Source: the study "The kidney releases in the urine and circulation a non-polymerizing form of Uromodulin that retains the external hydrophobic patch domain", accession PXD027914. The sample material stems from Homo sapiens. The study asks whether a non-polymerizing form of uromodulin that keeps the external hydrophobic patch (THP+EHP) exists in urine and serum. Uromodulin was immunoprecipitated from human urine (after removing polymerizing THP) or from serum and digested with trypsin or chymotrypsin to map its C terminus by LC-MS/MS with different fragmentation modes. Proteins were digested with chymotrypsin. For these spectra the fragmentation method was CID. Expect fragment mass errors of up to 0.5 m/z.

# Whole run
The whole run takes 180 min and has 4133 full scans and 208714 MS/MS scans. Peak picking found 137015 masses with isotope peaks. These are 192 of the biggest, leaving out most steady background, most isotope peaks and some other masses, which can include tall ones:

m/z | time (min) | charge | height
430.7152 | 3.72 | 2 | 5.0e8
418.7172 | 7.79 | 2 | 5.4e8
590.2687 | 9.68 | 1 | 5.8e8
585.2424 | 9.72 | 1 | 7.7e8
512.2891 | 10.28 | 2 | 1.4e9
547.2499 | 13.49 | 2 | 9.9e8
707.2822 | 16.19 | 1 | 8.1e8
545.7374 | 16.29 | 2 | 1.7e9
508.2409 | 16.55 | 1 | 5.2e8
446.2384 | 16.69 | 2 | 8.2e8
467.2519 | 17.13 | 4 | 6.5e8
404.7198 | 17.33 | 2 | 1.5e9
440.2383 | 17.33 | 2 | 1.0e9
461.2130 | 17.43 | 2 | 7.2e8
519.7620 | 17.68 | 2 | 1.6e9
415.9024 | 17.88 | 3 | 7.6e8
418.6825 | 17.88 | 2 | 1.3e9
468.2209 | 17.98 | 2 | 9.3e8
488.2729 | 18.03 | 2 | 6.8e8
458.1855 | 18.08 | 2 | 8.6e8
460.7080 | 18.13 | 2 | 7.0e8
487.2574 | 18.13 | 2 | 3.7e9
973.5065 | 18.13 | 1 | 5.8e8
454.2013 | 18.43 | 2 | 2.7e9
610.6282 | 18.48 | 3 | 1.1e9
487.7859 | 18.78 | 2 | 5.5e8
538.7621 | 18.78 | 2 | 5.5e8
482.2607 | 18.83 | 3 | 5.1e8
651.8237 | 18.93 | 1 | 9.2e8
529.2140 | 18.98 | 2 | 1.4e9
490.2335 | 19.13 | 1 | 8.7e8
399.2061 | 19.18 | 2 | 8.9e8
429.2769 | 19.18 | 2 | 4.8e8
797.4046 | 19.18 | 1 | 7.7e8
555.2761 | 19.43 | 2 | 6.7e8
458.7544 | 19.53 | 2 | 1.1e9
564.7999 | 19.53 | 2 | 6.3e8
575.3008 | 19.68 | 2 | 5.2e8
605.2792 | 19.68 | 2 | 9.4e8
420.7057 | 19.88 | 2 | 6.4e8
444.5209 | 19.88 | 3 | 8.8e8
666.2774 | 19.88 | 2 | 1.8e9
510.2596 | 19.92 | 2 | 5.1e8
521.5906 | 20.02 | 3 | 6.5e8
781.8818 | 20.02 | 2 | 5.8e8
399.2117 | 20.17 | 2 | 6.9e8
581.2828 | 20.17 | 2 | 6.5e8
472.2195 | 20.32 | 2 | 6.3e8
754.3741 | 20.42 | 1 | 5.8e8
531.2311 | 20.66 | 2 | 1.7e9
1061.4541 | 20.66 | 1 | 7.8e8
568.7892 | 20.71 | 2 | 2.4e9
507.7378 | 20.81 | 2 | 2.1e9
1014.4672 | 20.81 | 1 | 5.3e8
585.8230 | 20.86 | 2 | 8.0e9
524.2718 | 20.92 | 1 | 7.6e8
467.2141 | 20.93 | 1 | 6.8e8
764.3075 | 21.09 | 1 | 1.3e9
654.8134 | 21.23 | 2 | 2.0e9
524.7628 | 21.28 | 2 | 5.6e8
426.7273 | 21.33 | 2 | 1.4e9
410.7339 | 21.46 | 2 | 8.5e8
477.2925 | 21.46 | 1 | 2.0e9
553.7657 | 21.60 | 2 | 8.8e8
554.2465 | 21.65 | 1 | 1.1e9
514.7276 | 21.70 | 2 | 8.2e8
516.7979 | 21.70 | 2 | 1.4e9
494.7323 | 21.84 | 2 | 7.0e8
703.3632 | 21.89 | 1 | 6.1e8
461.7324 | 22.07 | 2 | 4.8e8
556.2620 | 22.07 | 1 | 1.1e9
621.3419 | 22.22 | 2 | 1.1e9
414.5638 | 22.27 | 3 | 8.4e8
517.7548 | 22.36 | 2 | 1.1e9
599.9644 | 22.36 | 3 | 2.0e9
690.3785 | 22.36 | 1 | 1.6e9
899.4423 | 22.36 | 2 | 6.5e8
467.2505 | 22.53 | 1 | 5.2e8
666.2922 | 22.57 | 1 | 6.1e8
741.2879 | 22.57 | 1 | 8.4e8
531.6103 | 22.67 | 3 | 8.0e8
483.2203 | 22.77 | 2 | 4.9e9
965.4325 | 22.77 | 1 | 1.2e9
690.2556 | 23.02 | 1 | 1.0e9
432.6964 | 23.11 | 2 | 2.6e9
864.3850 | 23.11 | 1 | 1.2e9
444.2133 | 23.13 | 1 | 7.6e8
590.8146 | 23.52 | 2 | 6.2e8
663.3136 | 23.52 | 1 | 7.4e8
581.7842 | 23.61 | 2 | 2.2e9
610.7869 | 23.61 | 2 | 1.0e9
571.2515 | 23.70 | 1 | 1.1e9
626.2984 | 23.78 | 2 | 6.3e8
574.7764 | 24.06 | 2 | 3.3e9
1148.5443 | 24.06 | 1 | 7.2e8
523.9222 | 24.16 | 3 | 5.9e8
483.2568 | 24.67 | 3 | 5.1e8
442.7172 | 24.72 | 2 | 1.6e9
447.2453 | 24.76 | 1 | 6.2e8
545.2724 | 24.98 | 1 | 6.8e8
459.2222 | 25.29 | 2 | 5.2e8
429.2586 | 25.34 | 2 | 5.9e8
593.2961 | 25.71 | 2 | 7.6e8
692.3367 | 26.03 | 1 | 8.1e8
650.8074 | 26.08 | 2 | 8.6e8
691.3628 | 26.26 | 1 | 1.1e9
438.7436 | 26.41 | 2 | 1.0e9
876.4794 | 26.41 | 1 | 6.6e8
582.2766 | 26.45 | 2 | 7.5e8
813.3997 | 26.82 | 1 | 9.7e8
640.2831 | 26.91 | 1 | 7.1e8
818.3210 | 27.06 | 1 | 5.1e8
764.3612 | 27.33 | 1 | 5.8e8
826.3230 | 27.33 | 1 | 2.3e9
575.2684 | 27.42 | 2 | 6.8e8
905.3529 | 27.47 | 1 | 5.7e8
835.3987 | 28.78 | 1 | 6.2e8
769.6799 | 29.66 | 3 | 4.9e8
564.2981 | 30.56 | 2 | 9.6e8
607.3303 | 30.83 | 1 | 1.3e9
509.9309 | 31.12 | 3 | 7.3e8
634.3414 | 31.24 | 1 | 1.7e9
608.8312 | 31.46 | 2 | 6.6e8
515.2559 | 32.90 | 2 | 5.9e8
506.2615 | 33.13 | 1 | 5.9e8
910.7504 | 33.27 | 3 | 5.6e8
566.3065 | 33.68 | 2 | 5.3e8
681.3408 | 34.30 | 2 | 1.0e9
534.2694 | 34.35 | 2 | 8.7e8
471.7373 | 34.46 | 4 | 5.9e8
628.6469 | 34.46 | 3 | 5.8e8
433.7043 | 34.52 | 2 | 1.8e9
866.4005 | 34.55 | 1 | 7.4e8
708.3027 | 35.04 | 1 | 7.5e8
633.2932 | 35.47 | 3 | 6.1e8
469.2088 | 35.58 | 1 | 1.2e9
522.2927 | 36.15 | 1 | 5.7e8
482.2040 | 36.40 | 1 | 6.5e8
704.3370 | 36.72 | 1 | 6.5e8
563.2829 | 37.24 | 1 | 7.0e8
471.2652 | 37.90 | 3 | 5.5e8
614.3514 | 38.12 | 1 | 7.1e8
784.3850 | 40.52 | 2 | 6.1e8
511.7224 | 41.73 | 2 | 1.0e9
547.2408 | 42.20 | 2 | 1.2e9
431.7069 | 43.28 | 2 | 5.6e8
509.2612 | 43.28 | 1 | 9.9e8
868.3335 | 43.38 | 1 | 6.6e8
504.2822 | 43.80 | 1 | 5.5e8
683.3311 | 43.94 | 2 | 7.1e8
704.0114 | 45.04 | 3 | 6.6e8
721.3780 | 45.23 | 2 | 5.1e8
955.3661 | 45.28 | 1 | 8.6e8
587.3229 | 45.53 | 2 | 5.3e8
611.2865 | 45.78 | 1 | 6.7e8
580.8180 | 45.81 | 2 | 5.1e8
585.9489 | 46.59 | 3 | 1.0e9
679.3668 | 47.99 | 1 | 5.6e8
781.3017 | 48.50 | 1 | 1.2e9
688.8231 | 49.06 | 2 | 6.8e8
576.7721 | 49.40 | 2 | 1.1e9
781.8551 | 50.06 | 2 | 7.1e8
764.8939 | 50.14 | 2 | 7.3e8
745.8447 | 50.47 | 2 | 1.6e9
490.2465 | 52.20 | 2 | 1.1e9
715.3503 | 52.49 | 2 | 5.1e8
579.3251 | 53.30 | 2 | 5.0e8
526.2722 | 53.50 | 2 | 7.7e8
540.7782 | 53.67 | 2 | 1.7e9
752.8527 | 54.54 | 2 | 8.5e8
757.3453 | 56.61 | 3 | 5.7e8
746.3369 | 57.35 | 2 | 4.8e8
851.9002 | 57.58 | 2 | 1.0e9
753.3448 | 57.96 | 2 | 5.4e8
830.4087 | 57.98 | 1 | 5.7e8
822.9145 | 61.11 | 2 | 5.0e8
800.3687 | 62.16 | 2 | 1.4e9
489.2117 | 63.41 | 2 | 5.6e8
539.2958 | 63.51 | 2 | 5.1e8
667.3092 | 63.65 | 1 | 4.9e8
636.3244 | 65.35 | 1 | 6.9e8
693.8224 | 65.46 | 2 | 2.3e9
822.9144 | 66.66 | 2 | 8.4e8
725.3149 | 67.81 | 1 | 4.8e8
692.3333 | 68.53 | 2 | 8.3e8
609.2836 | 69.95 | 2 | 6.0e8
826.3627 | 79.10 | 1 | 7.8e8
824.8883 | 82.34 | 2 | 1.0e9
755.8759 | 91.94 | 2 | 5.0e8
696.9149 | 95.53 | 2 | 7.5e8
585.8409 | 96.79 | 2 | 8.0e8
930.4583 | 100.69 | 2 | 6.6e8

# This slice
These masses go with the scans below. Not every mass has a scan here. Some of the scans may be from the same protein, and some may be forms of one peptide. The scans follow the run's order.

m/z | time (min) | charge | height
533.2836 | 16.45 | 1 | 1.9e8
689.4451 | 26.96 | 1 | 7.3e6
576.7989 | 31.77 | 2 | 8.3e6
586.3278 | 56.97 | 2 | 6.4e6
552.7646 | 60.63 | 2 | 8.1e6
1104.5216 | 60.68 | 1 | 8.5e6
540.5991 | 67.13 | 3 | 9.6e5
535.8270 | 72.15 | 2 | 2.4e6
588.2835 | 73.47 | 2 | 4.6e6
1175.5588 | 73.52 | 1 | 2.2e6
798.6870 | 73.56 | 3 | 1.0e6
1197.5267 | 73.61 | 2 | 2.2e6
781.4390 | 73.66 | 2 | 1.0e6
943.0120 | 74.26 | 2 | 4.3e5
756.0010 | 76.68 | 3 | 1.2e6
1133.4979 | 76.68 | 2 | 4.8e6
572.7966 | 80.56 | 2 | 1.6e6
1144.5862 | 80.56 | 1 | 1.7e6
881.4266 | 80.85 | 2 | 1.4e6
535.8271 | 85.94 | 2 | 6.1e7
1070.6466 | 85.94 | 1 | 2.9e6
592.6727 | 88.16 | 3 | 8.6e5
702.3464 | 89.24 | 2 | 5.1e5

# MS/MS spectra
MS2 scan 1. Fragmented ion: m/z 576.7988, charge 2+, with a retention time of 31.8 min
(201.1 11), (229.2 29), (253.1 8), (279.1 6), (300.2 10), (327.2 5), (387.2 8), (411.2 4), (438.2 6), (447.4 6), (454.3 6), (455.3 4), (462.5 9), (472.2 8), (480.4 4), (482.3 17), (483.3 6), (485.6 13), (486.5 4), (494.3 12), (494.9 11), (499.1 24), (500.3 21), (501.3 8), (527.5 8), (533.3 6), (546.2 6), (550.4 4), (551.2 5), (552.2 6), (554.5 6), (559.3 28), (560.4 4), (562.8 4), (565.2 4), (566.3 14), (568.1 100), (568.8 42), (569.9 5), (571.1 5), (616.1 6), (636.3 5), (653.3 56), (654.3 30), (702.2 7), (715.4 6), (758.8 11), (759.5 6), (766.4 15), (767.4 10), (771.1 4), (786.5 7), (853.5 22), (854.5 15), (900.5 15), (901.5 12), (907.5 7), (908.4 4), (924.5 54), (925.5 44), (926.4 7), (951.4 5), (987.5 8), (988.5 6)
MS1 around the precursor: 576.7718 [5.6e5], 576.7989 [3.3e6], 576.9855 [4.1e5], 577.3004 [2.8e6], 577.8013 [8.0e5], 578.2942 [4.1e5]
Annotation: 253.1 [y2 +SF], 438.2 [y4 +AN], 566.3 [y5 +K], 653.3 [y6 +S], 327.2 [y6^2], 766.4 [y7 +I], 853.5 [y8 +S], 924.5 [y9 +A], 229.2 [b2 +VE], 300.2 [b3 +A], 387.2 [b4 +S], 500.3 [b5 +I], 715.4 [b7 +SK], 786.5 [b8 +A], 900.5 [b9 +N], 987.5 [b10 +S], 494.3 [b10^2], 636.3 [y6-NH3], 907.5 [y9-NH3], 482.3 [b5-H2O], 201.1 [a2], 559.3 [a6], 568.1 [p-H2O^2], 483.3 [b5-H2O+i], 501.3 [b5+i], 654.3 [y6+i], 767.4 [y7+i], 908.4 [y9-NH3+i], 988.5 [b10+i]
First choice: VEASISKANSF - very high
From: Complement C4-A (C4A, P0C0L4)

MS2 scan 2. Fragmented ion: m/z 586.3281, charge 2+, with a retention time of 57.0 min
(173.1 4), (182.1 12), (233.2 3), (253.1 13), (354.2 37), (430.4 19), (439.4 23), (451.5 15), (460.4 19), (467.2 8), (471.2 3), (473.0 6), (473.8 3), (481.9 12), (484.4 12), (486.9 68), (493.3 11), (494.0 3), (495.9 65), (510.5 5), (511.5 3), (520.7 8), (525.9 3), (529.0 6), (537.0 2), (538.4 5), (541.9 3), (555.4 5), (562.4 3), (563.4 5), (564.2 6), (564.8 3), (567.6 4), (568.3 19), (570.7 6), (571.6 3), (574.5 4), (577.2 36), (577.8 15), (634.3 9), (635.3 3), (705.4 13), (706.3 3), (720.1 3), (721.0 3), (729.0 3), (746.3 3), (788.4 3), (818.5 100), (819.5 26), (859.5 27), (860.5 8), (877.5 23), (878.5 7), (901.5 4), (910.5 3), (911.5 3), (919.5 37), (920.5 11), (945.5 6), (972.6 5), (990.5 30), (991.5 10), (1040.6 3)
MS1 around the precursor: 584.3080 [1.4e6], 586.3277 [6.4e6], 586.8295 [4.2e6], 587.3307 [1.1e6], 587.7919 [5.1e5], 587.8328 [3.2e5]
Annotation: 182.1 [y1 +Y], 253.1 [y2 +A], 354.2 [y3 +T], 467.2 [y4 +I], 538.4 [y5 +A], 945.5 [y10], 563.4 [b6], 634.3 [b7 +A], 705.4 [b8 +A], 818.5 [b9 +I], 919.5 [b10 +T], 460.4 [b10^2], 990.5 [b11 +A], 495.9 [b11^2], 1040.6 [y11-H2O], 901.5 [b10-H2O], 972.6 [b11-H2O], 577.2 [p-H2O^2], 635.3 [b7+i], 706.3 [b8+i], 819.5 [b9+i], 920.5 [b10+i], 991.5 [b11+i]
First choice: LLGAHAAAITAY - very high
From: Complement C4-A (C4A, P0C0L4) (or a close relative)

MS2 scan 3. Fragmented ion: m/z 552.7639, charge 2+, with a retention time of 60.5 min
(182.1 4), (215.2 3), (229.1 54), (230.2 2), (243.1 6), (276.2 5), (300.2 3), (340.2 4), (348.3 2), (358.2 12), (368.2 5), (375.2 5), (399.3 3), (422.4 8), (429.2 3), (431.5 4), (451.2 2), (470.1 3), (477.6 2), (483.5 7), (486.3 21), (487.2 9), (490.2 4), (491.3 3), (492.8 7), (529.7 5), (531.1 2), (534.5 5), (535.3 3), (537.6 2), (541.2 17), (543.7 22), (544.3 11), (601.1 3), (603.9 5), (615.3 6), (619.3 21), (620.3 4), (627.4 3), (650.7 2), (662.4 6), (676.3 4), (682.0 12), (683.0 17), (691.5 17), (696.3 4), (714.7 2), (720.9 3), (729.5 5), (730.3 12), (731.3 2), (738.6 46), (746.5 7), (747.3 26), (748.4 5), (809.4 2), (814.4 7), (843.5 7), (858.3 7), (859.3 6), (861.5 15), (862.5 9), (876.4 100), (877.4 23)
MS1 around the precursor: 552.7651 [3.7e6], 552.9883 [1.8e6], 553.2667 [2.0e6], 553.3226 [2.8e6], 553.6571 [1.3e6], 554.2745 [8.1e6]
Annotation: 229.1 [y2 +PL], 429.2 [y4 +AE], 486.3 [y5 +G], 615.3 [y6 +E], 730.3 [y7 +D], 375.2 [b3 +VFQ], 490.2 [b4 +D], 619.3 [b5 +E], 676.3 [b6 +G], 747.3 [b7 +A], 876.4 [b8 +E], 340.2 [y3-H2O], 358.2 [y3 or b3-NH3], 543.7 [p-H2O^2], 487.2 [y5+i], 620.3 [b5+i], 731.3 [y7+i], 748.4 [b7+i], 877.4 [b8+i]
First choice: VFQDEGAEPL - very high
From: Complement C4-A (C4A, P0C0L4) (or a close relative)

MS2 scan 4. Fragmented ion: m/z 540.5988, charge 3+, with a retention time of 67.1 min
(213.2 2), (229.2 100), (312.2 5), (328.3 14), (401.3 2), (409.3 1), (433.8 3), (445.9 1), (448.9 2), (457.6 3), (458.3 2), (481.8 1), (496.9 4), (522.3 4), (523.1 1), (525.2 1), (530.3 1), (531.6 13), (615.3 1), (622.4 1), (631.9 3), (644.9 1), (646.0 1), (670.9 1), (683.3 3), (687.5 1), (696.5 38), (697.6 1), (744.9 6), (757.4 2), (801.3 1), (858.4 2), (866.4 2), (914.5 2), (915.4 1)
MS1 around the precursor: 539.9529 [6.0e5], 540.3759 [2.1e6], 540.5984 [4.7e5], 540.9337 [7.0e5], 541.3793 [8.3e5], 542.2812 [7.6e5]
Annotation: 229.2 [y2 +PL], 631.9 [b12^2], 696.5 [b13^2 +E], 744.9 [b14^2 +P]
First choice: HHGLAVFQDEGAEPL - high
From: Complement C4-A (C4A, P0C0L4) (or a close relative)

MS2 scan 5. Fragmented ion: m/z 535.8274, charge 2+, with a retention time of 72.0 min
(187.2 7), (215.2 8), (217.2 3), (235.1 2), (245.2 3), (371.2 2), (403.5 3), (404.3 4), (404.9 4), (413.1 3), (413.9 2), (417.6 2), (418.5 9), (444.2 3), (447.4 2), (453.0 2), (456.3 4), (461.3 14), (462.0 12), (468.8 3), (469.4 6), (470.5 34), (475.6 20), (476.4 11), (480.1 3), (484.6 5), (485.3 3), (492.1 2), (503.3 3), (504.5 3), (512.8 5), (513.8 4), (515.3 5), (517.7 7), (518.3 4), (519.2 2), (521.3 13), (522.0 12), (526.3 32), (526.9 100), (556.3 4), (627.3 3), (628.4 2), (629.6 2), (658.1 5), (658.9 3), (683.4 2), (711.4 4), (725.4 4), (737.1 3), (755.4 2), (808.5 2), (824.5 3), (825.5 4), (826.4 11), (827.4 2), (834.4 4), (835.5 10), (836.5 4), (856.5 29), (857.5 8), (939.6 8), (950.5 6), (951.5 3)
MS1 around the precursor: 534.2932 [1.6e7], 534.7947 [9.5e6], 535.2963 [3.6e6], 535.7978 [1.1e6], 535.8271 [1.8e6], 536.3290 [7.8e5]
Annotation: 245.2 [y2 +LL], 556.3 [y5 +PVD], 627.3 [y6 +A], 755.4 [y7 +K], 856.5 [y8 +T], 485.3 [y9^2 +L], 215.2 [b2 +TL], 444.2 [b4 +TK], 515.3 [b5 +A], 711.4 [b7 +PV], 826.4 [b8 +D], 939.6 [b9 +L], 470.5 [b9^2], 808.5 [b8-H2O], 461.3 [b9-H2O^2], 187.2 [a2], 526.9 [p-H2O^2], 827.4 [b8+i], 857.5 [y8+i]
First choice: TLTKAPVDLL - very high
From: Complement C4-A (C4A, P0C0L4)

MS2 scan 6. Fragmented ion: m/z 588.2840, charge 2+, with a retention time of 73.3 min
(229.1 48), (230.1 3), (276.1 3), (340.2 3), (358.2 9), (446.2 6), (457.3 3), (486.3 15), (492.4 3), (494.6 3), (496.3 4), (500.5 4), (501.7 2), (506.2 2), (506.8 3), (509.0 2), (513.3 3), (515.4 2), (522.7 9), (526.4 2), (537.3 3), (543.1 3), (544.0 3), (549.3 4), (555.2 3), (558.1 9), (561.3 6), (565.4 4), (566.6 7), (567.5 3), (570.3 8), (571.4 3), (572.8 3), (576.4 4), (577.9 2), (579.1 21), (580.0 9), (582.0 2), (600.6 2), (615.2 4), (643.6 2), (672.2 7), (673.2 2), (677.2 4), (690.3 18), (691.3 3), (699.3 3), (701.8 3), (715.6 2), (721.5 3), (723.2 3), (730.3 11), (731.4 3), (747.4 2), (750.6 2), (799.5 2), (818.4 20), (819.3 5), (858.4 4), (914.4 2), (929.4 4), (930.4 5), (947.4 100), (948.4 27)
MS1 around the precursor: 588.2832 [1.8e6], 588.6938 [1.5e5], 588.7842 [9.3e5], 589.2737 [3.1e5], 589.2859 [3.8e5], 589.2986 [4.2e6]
Compared with scan 3, the neutral mass is about 71.04 Da heavier. Shared peaks include scan 3's y2, y5, y6 and y7. Moved by the same mass: that scan's b3 to 446.2 (b4 here), b4 to 561.3 (b5 here), b5 to 690.3 (b6 here), b6 to 747.4 (b7 here), b7 to 818.4 (b8 here).
Annotation: 229.1 [y2 +PL], 358.2 [y3 +E], 486.3 [y5 +GA], 615.2 [y6 +E], 730.3 [y7 +D], 858.4 [y8 +Q], 446.2 [b4], 561.3 [b5 +D], 690.3 [b6 +E], 747.4 [b7 +G], 818.4 [b8 +A], 947.4 [b9 +E], 340.2 [y3-H2O], 929.4 [b9-H2O], 930.4 [b9-NH3], 579.1 [p-H2O^2], 691.3 [b6+i], 731.4 [y7+i], 819.3 [b8+i], 948.4 [b9+i]
First choice: AVFQDEGAEPL - very high
From: Complement C4-A (C4A, P0C0L4) (or a close relative)

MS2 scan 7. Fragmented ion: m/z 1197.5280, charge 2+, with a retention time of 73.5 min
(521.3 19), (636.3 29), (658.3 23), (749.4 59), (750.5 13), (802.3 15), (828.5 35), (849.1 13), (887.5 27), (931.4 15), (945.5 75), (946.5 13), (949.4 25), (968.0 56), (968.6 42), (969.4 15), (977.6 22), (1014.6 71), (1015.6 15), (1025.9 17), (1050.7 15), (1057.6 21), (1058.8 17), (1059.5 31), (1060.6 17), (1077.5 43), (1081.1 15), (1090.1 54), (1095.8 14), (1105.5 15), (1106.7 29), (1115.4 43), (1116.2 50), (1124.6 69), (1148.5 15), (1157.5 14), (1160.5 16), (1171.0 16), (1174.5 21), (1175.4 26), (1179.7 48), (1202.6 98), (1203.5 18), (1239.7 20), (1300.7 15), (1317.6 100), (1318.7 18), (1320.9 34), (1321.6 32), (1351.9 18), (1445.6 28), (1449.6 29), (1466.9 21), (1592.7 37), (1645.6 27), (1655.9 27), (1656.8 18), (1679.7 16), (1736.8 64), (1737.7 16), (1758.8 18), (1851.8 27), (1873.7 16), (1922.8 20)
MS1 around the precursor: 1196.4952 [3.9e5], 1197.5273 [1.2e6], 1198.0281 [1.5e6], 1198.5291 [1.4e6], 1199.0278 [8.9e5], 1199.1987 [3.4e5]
Annotation: 521.3 [y4], 636.3 [y5 +D], 749.4 [y6 +L], 945.5 [y8 +PV], 1105.5 [y9 +C(+57.02)], 1202.6 [y10 +P], 1317.6 [y11 +D], 1445.6 [y12 +Q], 1592.7 [y13 +F], 1679.7 [y14 +S], 1736.8 [y15 +G], 1851.8 [y16 +D], 1922.8 [y17 +A], 1025.9 [y18^2 +Q], 1090.1 [y19^2 +Q], 658.3 [b6], 802.3 [b8 +GS], 949.4 [b9 +F], 1077.5 [b10 +Q], 1449.6 [b13 +DPC(+57.02)], 1645.6 [b15 +PV], 1758.8 [b16 +L], 1873.7 [b17 +D], 1124.6 [b20^2 +RSM], 1081.1 [y19-H2O^2], 931.4 [b9-H2O], 1174.5 [b11-H2O], 1175.4 [b11-NH3], 750.5 [y6+i], 946.5 [y8+i], 1203.5 [y10+i], 1318.7 [y11+i], 1737.7 [y15+i]
First choice: SQQQADGSFQDPC(+57.02)PVLDRSMQ - very high
From: Complement C4-A (C4A, P0C0L4)

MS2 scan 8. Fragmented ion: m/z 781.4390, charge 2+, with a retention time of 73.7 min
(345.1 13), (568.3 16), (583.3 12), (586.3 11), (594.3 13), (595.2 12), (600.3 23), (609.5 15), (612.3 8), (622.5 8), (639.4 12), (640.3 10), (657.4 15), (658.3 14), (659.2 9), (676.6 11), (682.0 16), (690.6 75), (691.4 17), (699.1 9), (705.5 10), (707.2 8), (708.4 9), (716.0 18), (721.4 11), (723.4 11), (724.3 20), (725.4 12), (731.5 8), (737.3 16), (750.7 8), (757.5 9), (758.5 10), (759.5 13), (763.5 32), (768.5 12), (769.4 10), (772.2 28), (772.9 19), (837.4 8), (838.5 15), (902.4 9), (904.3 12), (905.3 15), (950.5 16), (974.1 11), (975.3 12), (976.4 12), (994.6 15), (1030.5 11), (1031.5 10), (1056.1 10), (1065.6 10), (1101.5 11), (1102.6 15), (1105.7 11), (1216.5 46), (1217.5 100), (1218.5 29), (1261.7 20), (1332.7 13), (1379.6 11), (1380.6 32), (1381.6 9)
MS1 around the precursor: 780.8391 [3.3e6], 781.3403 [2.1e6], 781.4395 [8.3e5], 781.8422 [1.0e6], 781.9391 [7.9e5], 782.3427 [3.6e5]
Annotation: 568.3 [y5], 724.3 [y7 +GV], 837.4 [y8 +L], 950.5 [y9 +L], 1261.7 [y12 +PVD], 1332.7 [y13 +A], 612.3 [b6], 838.5 [b8 +LL], 994.6 [b10 +GV], 622.5 [y12-H2O^2], 594.3 [b6-H2O], 708.4 [b7-NH3], 1065.6 [b11 or y10]
First choice: TKAPVDLLGVAHNNL - very high
From: Complement C4-A (C4A, P0C0L4)

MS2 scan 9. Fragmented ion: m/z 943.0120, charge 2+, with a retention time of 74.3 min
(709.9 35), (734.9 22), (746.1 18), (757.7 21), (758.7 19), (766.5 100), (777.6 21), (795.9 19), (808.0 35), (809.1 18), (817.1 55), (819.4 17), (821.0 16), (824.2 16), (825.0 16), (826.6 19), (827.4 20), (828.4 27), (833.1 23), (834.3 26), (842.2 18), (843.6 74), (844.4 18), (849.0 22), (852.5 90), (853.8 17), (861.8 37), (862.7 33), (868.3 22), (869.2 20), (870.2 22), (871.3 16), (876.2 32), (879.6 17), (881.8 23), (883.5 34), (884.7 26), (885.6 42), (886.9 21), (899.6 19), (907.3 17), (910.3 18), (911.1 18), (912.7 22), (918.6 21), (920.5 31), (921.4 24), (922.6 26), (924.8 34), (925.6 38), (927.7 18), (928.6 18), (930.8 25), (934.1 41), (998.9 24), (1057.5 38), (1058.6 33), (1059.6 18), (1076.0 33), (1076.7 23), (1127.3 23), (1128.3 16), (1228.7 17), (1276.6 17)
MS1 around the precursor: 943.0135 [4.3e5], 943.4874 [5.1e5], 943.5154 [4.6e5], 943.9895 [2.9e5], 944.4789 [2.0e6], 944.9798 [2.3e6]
Annotation: 1058.6 [y11], 1228.7 [y13 +GL], 827.4 [b9], 1276.6 [b14], 922.6 [b10-H2O], 817.1 [b18^2 or y8], 934.1 [p-H2O^2], 1059.6 [y11+i]
First choice: LGEKASAGLLGAHAAAITAY - high
From: Complement C4-A (C4A, P0C0L4) (or a close relative)

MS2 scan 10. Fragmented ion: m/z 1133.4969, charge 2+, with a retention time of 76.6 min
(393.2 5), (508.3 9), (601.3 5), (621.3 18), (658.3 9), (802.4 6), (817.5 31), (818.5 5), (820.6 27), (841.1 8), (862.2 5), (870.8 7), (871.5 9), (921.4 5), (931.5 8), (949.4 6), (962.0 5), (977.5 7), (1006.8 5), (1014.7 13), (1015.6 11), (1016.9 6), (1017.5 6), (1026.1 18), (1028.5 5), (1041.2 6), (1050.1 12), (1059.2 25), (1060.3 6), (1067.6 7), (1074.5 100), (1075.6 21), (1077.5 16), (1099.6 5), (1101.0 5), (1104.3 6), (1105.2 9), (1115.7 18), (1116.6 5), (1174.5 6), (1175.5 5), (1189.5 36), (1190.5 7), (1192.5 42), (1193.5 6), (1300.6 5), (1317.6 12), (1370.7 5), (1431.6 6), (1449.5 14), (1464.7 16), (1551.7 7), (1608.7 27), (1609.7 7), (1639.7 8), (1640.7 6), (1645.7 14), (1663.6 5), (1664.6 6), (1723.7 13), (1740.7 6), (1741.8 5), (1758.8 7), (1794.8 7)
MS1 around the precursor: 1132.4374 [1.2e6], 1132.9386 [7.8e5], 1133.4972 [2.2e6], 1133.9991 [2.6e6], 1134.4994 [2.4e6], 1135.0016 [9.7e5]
Relative to scan 7, the neutral mass is about 128.06 Da lighter. Recurring here: that scan's b6, b8, b9, b10, b13, b15 and b16. Moved by the same mass: that scan's y4 to 393.2 (y3 here), y5 to 508.3 (y4 here), y6 to 621.3 (y5 here), y8 to 817.5 (y7 here), y9 to 977.5 (y8 here).
Annotation: 393.2 [y3 +RSM], 508.3 [y4 +D], 621.3 [y5 +L], 817.5 [y7 +PV], 977.5 [y8 +C(+57.02)], 1074.5 [y9 +P], 1189.5 [y10 +D], 1317.6 [y11 +Q], 1464.7 [y12 +F], 1551.7 [y13 +S], 1608.7 [y14 +G], 1723.7 [y15 +D], 1794.8 [y16 +A], 962.0 [y17^2 +Q], 1026.1 [y18^2 +Q], 658.3 [b6], 802.4 [b8 +GS], 949.4 [b9 +F], 1077.5 [b10 +Q], 1192.5 [b11 +D], 1449.5 [b13 +PC(+57.02)], 1645.7 [b15 +PV], 1758.8 [b16 +L], 1059.2 [b19^2 +DRS], 1300.6 [y11-NH3], 931.5 [b9-H2O], 1174.5 [b11-H2O], 1431.6 [b13-H2O], 1740.7 [b16-H2O], 1050.1 [b19-H2O^2], 921.4 [a9], 818.5 [y7+i], 1075.6 [y9+i], 1190.5 [y10+i], 1193.5 [b11+i], 1609.7 [y14+i]
First choice: SQQQADGSFQDPC(+57.02)PVLDRSM - very high
From: Complement C4-A (C4A, P0C0L4)

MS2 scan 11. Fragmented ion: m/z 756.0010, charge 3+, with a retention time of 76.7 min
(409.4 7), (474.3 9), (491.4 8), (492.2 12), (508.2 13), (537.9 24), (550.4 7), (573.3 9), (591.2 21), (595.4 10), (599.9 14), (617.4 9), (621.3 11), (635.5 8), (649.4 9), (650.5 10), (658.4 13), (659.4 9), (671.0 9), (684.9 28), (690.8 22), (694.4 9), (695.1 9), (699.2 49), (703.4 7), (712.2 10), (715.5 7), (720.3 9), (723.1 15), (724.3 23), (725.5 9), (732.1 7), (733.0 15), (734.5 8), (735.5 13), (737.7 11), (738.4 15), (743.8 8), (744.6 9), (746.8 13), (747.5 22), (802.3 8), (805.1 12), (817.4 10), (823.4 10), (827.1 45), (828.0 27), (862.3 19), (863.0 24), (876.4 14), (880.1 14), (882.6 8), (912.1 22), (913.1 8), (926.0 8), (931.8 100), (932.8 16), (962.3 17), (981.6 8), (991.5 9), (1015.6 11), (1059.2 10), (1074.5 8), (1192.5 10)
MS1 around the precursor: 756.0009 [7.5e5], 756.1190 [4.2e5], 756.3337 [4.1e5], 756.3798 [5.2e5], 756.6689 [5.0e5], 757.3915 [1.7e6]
The same neutral mass as scan 10, at another charge and at about the same time. Shared peaks include that scan's b8, b11, b19^2, y4, y5, y7, y9 and y17^2.
Annotation: 508.2 [y4], 621.3 [y5 +L], 720.3 [y6 +V], 817.4 [y7 +P], 409.4 [y7^2], 1074.5 [y9 +PC(+57.02)], 537.9 [y9^2], 595.4 [y10^2 +D], 733.0 [y12^2 +FQ], 805.1 [y14^2 +GS], 862.3 [y15^2 +D], 962.3 [y17^2 +QA], 658.4 [b6], 715.5 [b7 +G], 802.3 [b8 +S], 1192.5 [b11 +FQD], 823.4 [b15^2], 880.1 [b16^2 +L], 1015.6 [b18^2 +DR], 1059.2 [b19^2 +S], 491.4 [y4-NH3], 703.4 [y6-NH3]
First choice: SQQQADGSFQDPC(+57.02)PVLDRSM - very high
From: Complement C4-A (C4A, P0C0L4)

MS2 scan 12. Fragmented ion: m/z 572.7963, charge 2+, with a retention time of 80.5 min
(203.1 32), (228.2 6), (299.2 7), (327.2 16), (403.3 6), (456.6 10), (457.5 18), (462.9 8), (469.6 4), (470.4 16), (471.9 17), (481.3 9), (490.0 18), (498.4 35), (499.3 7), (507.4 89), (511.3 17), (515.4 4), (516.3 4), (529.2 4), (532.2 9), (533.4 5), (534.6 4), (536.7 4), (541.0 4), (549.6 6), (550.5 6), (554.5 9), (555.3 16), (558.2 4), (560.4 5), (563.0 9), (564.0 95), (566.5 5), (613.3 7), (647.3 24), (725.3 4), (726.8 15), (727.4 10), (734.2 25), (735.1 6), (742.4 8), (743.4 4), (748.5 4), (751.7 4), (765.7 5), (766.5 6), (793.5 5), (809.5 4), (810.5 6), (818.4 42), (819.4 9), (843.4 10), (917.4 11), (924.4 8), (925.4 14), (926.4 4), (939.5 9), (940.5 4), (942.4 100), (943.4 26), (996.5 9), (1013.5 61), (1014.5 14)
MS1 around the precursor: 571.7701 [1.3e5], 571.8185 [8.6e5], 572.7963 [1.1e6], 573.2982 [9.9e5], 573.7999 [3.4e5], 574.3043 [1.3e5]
Annotation: 203.1 [y2 +AL], 403.3 [y4 +TV], 532.2 [y5 +E], 647.3 [y6 +D], 818.4 [y8 +GN], 917.4 [y9 +V], 228.2 [b3 +GGL], 327.2 [b4 +V], 498.4 [b6 +GN], 613.3 [b7 +D], 742.4 [b8 +E], 843.4 [b9 +T], 942.4 [b10 +V], 1013.5 [b11 +A], 481.3 [b6-NH3], 725.3 [b8-NH3], 924.4 [b10-H2O], 925.4 [b10-NH3], 996.5 [b11-NH3], 299.2 [a4], 564.0 [p-H2O^2], 499.3 [b6+i], 819.4 [y8+i], 926.4 [b10-NH3+i], 943.4 [b10+i], 1014.5 [b11+i]
First choice: GGLVGNDETVAL - very high
From: Complement C4-A (C4A, P0C0L4) (or a close relative)

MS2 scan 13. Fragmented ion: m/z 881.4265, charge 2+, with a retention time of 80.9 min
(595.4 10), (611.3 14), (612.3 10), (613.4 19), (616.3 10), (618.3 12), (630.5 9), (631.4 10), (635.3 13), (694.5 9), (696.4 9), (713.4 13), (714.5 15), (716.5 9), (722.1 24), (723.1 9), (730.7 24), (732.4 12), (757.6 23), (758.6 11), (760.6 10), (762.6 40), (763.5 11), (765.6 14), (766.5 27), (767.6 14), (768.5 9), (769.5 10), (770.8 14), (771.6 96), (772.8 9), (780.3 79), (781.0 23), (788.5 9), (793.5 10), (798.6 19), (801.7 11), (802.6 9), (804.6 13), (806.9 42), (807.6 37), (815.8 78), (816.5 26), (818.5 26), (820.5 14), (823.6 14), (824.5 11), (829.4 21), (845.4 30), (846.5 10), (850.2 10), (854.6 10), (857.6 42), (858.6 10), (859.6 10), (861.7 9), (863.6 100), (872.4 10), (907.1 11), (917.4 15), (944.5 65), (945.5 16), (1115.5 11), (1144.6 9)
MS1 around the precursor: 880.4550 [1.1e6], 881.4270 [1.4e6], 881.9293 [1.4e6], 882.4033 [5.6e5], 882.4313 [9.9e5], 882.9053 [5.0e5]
Relative to scan 12, the neutral mass is about 617.26 Da heavier. Shared peaks include scan 12's y8 and y9. Shifted by that mass: that scan's b3 to 845.4 (b8 here), b4 to 944.5 (b9 here), b6 to 1115.5 (b11 here).
Annotation: 818.5 [y8], 917.4 [y9 +V], 1144.6 [y12 +GGL], 618.3 [b5], 732.4 [b7 +GG], 845.4 [b8 +L], 944.5 [b9 +V], 1115.5 [b11 +GN], 780.3 [b15^2], 815.8 [b16^2 +A], 872.4 [p-H2O^2], 846.5 [b8+i], 945.5 [b9+i]
First choice: DRSMQGGLVGNDETVAL - very high
From: Complement C4-A (C4A, P0C0L4)

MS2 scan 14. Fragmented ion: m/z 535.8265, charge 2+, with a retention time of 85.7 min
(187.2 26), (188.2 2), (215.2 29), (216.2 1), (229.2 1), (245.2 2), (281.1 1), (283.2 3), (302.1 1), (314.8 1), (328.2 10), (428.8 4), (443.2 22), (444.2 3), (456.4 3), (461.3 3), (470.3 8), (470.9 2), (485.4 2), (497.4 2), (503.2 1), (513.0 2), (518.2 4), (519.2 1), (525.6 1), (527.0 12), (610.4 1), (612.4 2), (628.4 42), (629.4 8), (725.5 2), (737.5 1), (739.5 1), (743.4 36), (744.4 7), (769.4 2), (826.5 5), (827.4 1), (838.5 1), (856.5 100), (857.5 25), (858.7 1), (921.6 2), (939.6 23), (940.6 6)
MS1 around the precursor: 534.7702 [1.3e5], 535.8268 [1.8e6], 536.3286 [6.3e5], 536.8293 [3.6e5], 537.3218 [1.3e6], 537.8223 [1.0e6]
Annotation: 443.2 [y4], 743.4 [y7 +TKA], 856.5 [y8 +L], 428.8 [y8^2], 215.2 [b2 +LT], 328.2 [b3 +L], 628.4 [b6 +TKA], 939.6 [b9 +PVD], 187.2 [a2], 470.3 [b9^2 or y9-H2O^2], 527.0 [p-H2O^2], 444.2 [y4+i], 629.4 [b6+i], 744.4 [y7+i], 857.5 [y8+i]
First choice: LTLTKAPVDL - very high
From: Complement C4-A (C4A, P0C0L4)

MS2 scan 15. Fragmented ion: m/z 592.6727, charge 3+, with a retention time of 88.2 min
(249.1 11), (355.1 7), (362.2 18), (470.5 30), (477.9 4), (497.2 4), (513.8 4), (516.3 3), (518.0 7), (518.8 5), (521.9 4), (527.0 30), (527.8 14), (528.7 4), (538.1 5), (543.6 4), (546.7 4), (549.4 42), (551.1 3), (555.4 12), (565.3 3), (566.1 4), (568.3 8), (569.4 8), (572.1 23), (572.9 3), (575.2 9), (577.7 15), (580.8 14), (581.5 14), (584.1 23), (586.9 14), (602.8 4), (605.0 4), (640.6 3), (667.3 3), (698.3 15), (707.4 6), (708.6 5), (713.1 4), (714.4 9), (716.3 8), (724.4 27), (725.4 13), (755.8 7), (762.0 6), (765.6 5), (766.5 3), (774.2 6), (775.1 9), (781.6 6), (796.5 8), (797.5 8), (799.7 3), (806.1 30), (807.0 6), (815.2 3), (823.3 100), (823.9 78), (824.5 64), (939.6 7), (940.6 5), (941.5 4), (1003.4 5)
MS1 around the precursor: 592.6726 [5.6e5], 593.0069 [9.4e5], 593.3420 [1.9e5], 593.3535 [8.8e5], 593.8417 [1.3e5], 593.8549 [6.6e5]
Annotation: 568.3 [y5], 667.3 [y6 +V], 724.4 [y7 +G], 781.6 [y15^2], 939.6 [b9], 470.5 [b9^2], 527.0 [b10^2 +L], 555.4 [b11^2 +G], 605.0 [b12^2 +V], 640.6 [b13^2 +A], 823.3 [b16^2 +HNN], 549.4 [b16^3], 707.4 [y7-NH3], 249.1 [y4^2 or b5-H2O^2], 586.9 [p-H2O^3], 725.4 [y7+i], 940.6 [b9+i]
First choice: TLTKAPVDLLGVAHNNL - very high
From: Complement C4-A (C4A, P0C0L4)

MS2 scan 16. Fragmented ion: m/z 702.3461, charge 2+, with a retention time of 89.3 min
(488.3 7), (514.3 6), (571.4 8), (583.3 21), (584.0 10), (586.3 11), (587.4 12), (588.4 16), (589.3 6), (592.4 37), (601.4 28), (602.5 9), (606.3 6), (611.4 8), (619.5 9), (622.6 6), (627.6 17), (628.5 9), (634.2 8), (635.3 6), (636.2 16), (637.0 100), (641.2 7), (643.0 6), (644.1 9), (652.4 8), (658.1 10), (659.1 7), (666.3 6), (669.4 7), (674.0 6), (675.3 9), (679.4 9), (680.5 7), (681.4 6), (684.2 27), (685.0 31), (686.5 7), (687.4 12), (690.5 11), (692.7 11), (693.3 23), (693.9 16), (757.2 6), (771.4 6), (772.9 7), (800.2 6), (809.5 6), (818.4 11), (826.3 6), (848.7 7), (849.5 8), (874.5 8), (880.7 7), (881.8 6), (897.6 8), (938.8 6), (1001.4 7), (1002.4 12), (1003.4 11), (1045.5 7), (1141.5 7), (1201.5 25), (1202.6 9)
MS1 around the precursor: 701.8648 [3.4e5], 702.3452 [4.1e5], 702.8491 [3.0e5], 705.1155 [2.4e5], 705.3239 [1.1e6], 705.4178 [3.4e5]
Relative to scan 12, the neutral mass is about 259.10 Da heavier. Shared peaks include that scan's y8. Moved by the same mass: scan 12's b4 to 586.3 (b6 here), b8 to 1001.4 (b10 here), b10 to 1201.5 (b12 here).
Annotation: 818.4 [y8], 586.3 [b6], 1001.4 [b10], 1201.5 [b12 +TV], 514.3 [y5-H2O], 693.3 [p-H2O^2], 1202.6 [b12+i]
First choice: MQGGLVGNDETVAL - moderate
From: Complement C4-A (C4A, P0C0L4) (or a close relative), if the peptide is right

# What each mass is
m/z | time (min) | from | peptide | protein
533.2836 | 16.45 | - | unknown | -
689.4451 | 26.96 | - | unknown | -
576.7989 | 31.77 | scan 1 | VEASISKANSF | C4A
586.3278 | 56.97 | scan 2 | LLGAHAAAITAY | C4A (or a close relative)
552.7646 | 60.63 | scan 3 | VFQDEGAEPL | C4A (or a close relative)
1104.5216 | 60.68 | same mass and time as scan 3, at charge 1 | VFQDEGAEPL | C4A (or a close relative)
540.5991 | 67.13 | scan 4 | HHGLAVFQDEGAEPL | C4A (or a close relative)
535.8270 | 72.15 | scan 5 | TLTKAPVDLL | C4A
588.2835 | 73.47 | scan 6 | AVFQDEGAEPL | C4A (or a close relative)
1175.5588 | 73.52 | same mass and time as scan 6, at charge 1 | AVFQDEGAEPL | C4A (or a close relative)
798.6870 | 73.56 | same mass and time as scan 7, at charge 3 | SQQQADGSFQDPC(+57.02)PVLDRSMQ | C4A
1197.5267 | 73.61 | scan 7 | SQQQADGSFQDPC(+57.02)PVLDRSMQ | C4A
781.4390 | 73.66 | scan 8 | TKAPVDLLGVAHNNL | C4A
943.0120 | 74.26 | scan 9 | LGEKASAGLLGAHAAAITAY | C4A (or a close relative)
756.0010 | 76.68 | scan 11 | SQQQADGSFQDPC(+57.02)PVLDRSM | C4A
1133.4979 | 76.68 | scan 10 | SQQQADGSFQDPC(+57.02)PVLDRSM | C4A
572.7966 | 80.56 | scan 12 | GGLVGNDETVAL | C4A (or a close relative)
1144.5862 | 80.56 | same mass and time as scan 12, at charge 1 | GGLVGNDETVAL | C4A (or a close relative)
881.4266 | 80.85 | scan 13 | DRSMQGGLVGNDETVAL | C4A
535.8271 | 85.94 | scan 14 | LTLTKAPVDL | C4A
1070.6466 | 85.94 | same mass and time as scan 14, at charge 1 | LTLTKAPVDL | C4A
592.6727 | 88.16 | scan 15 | TLTKAPVDLLGVAHNNL | C4A
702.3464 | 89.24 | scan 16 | MQGGLVGNDETVAL (uncertain) | C4A (or a close relative), if the peptide is right

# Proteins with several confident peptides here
- Scans 1, 2, 3, 4, 5, 6, 7, 8, 9, 10, 11, 12, 13, 14 and 15: 14 peptides of Complement C4-A (C4A, P0C0L4). These scans cover residues 1109-1141, 1150-1164, 1168-1198 and 1200-1217 of its 1744 residues. 6 of the peptides could also come from a close relative. Scan 16 may belong here too.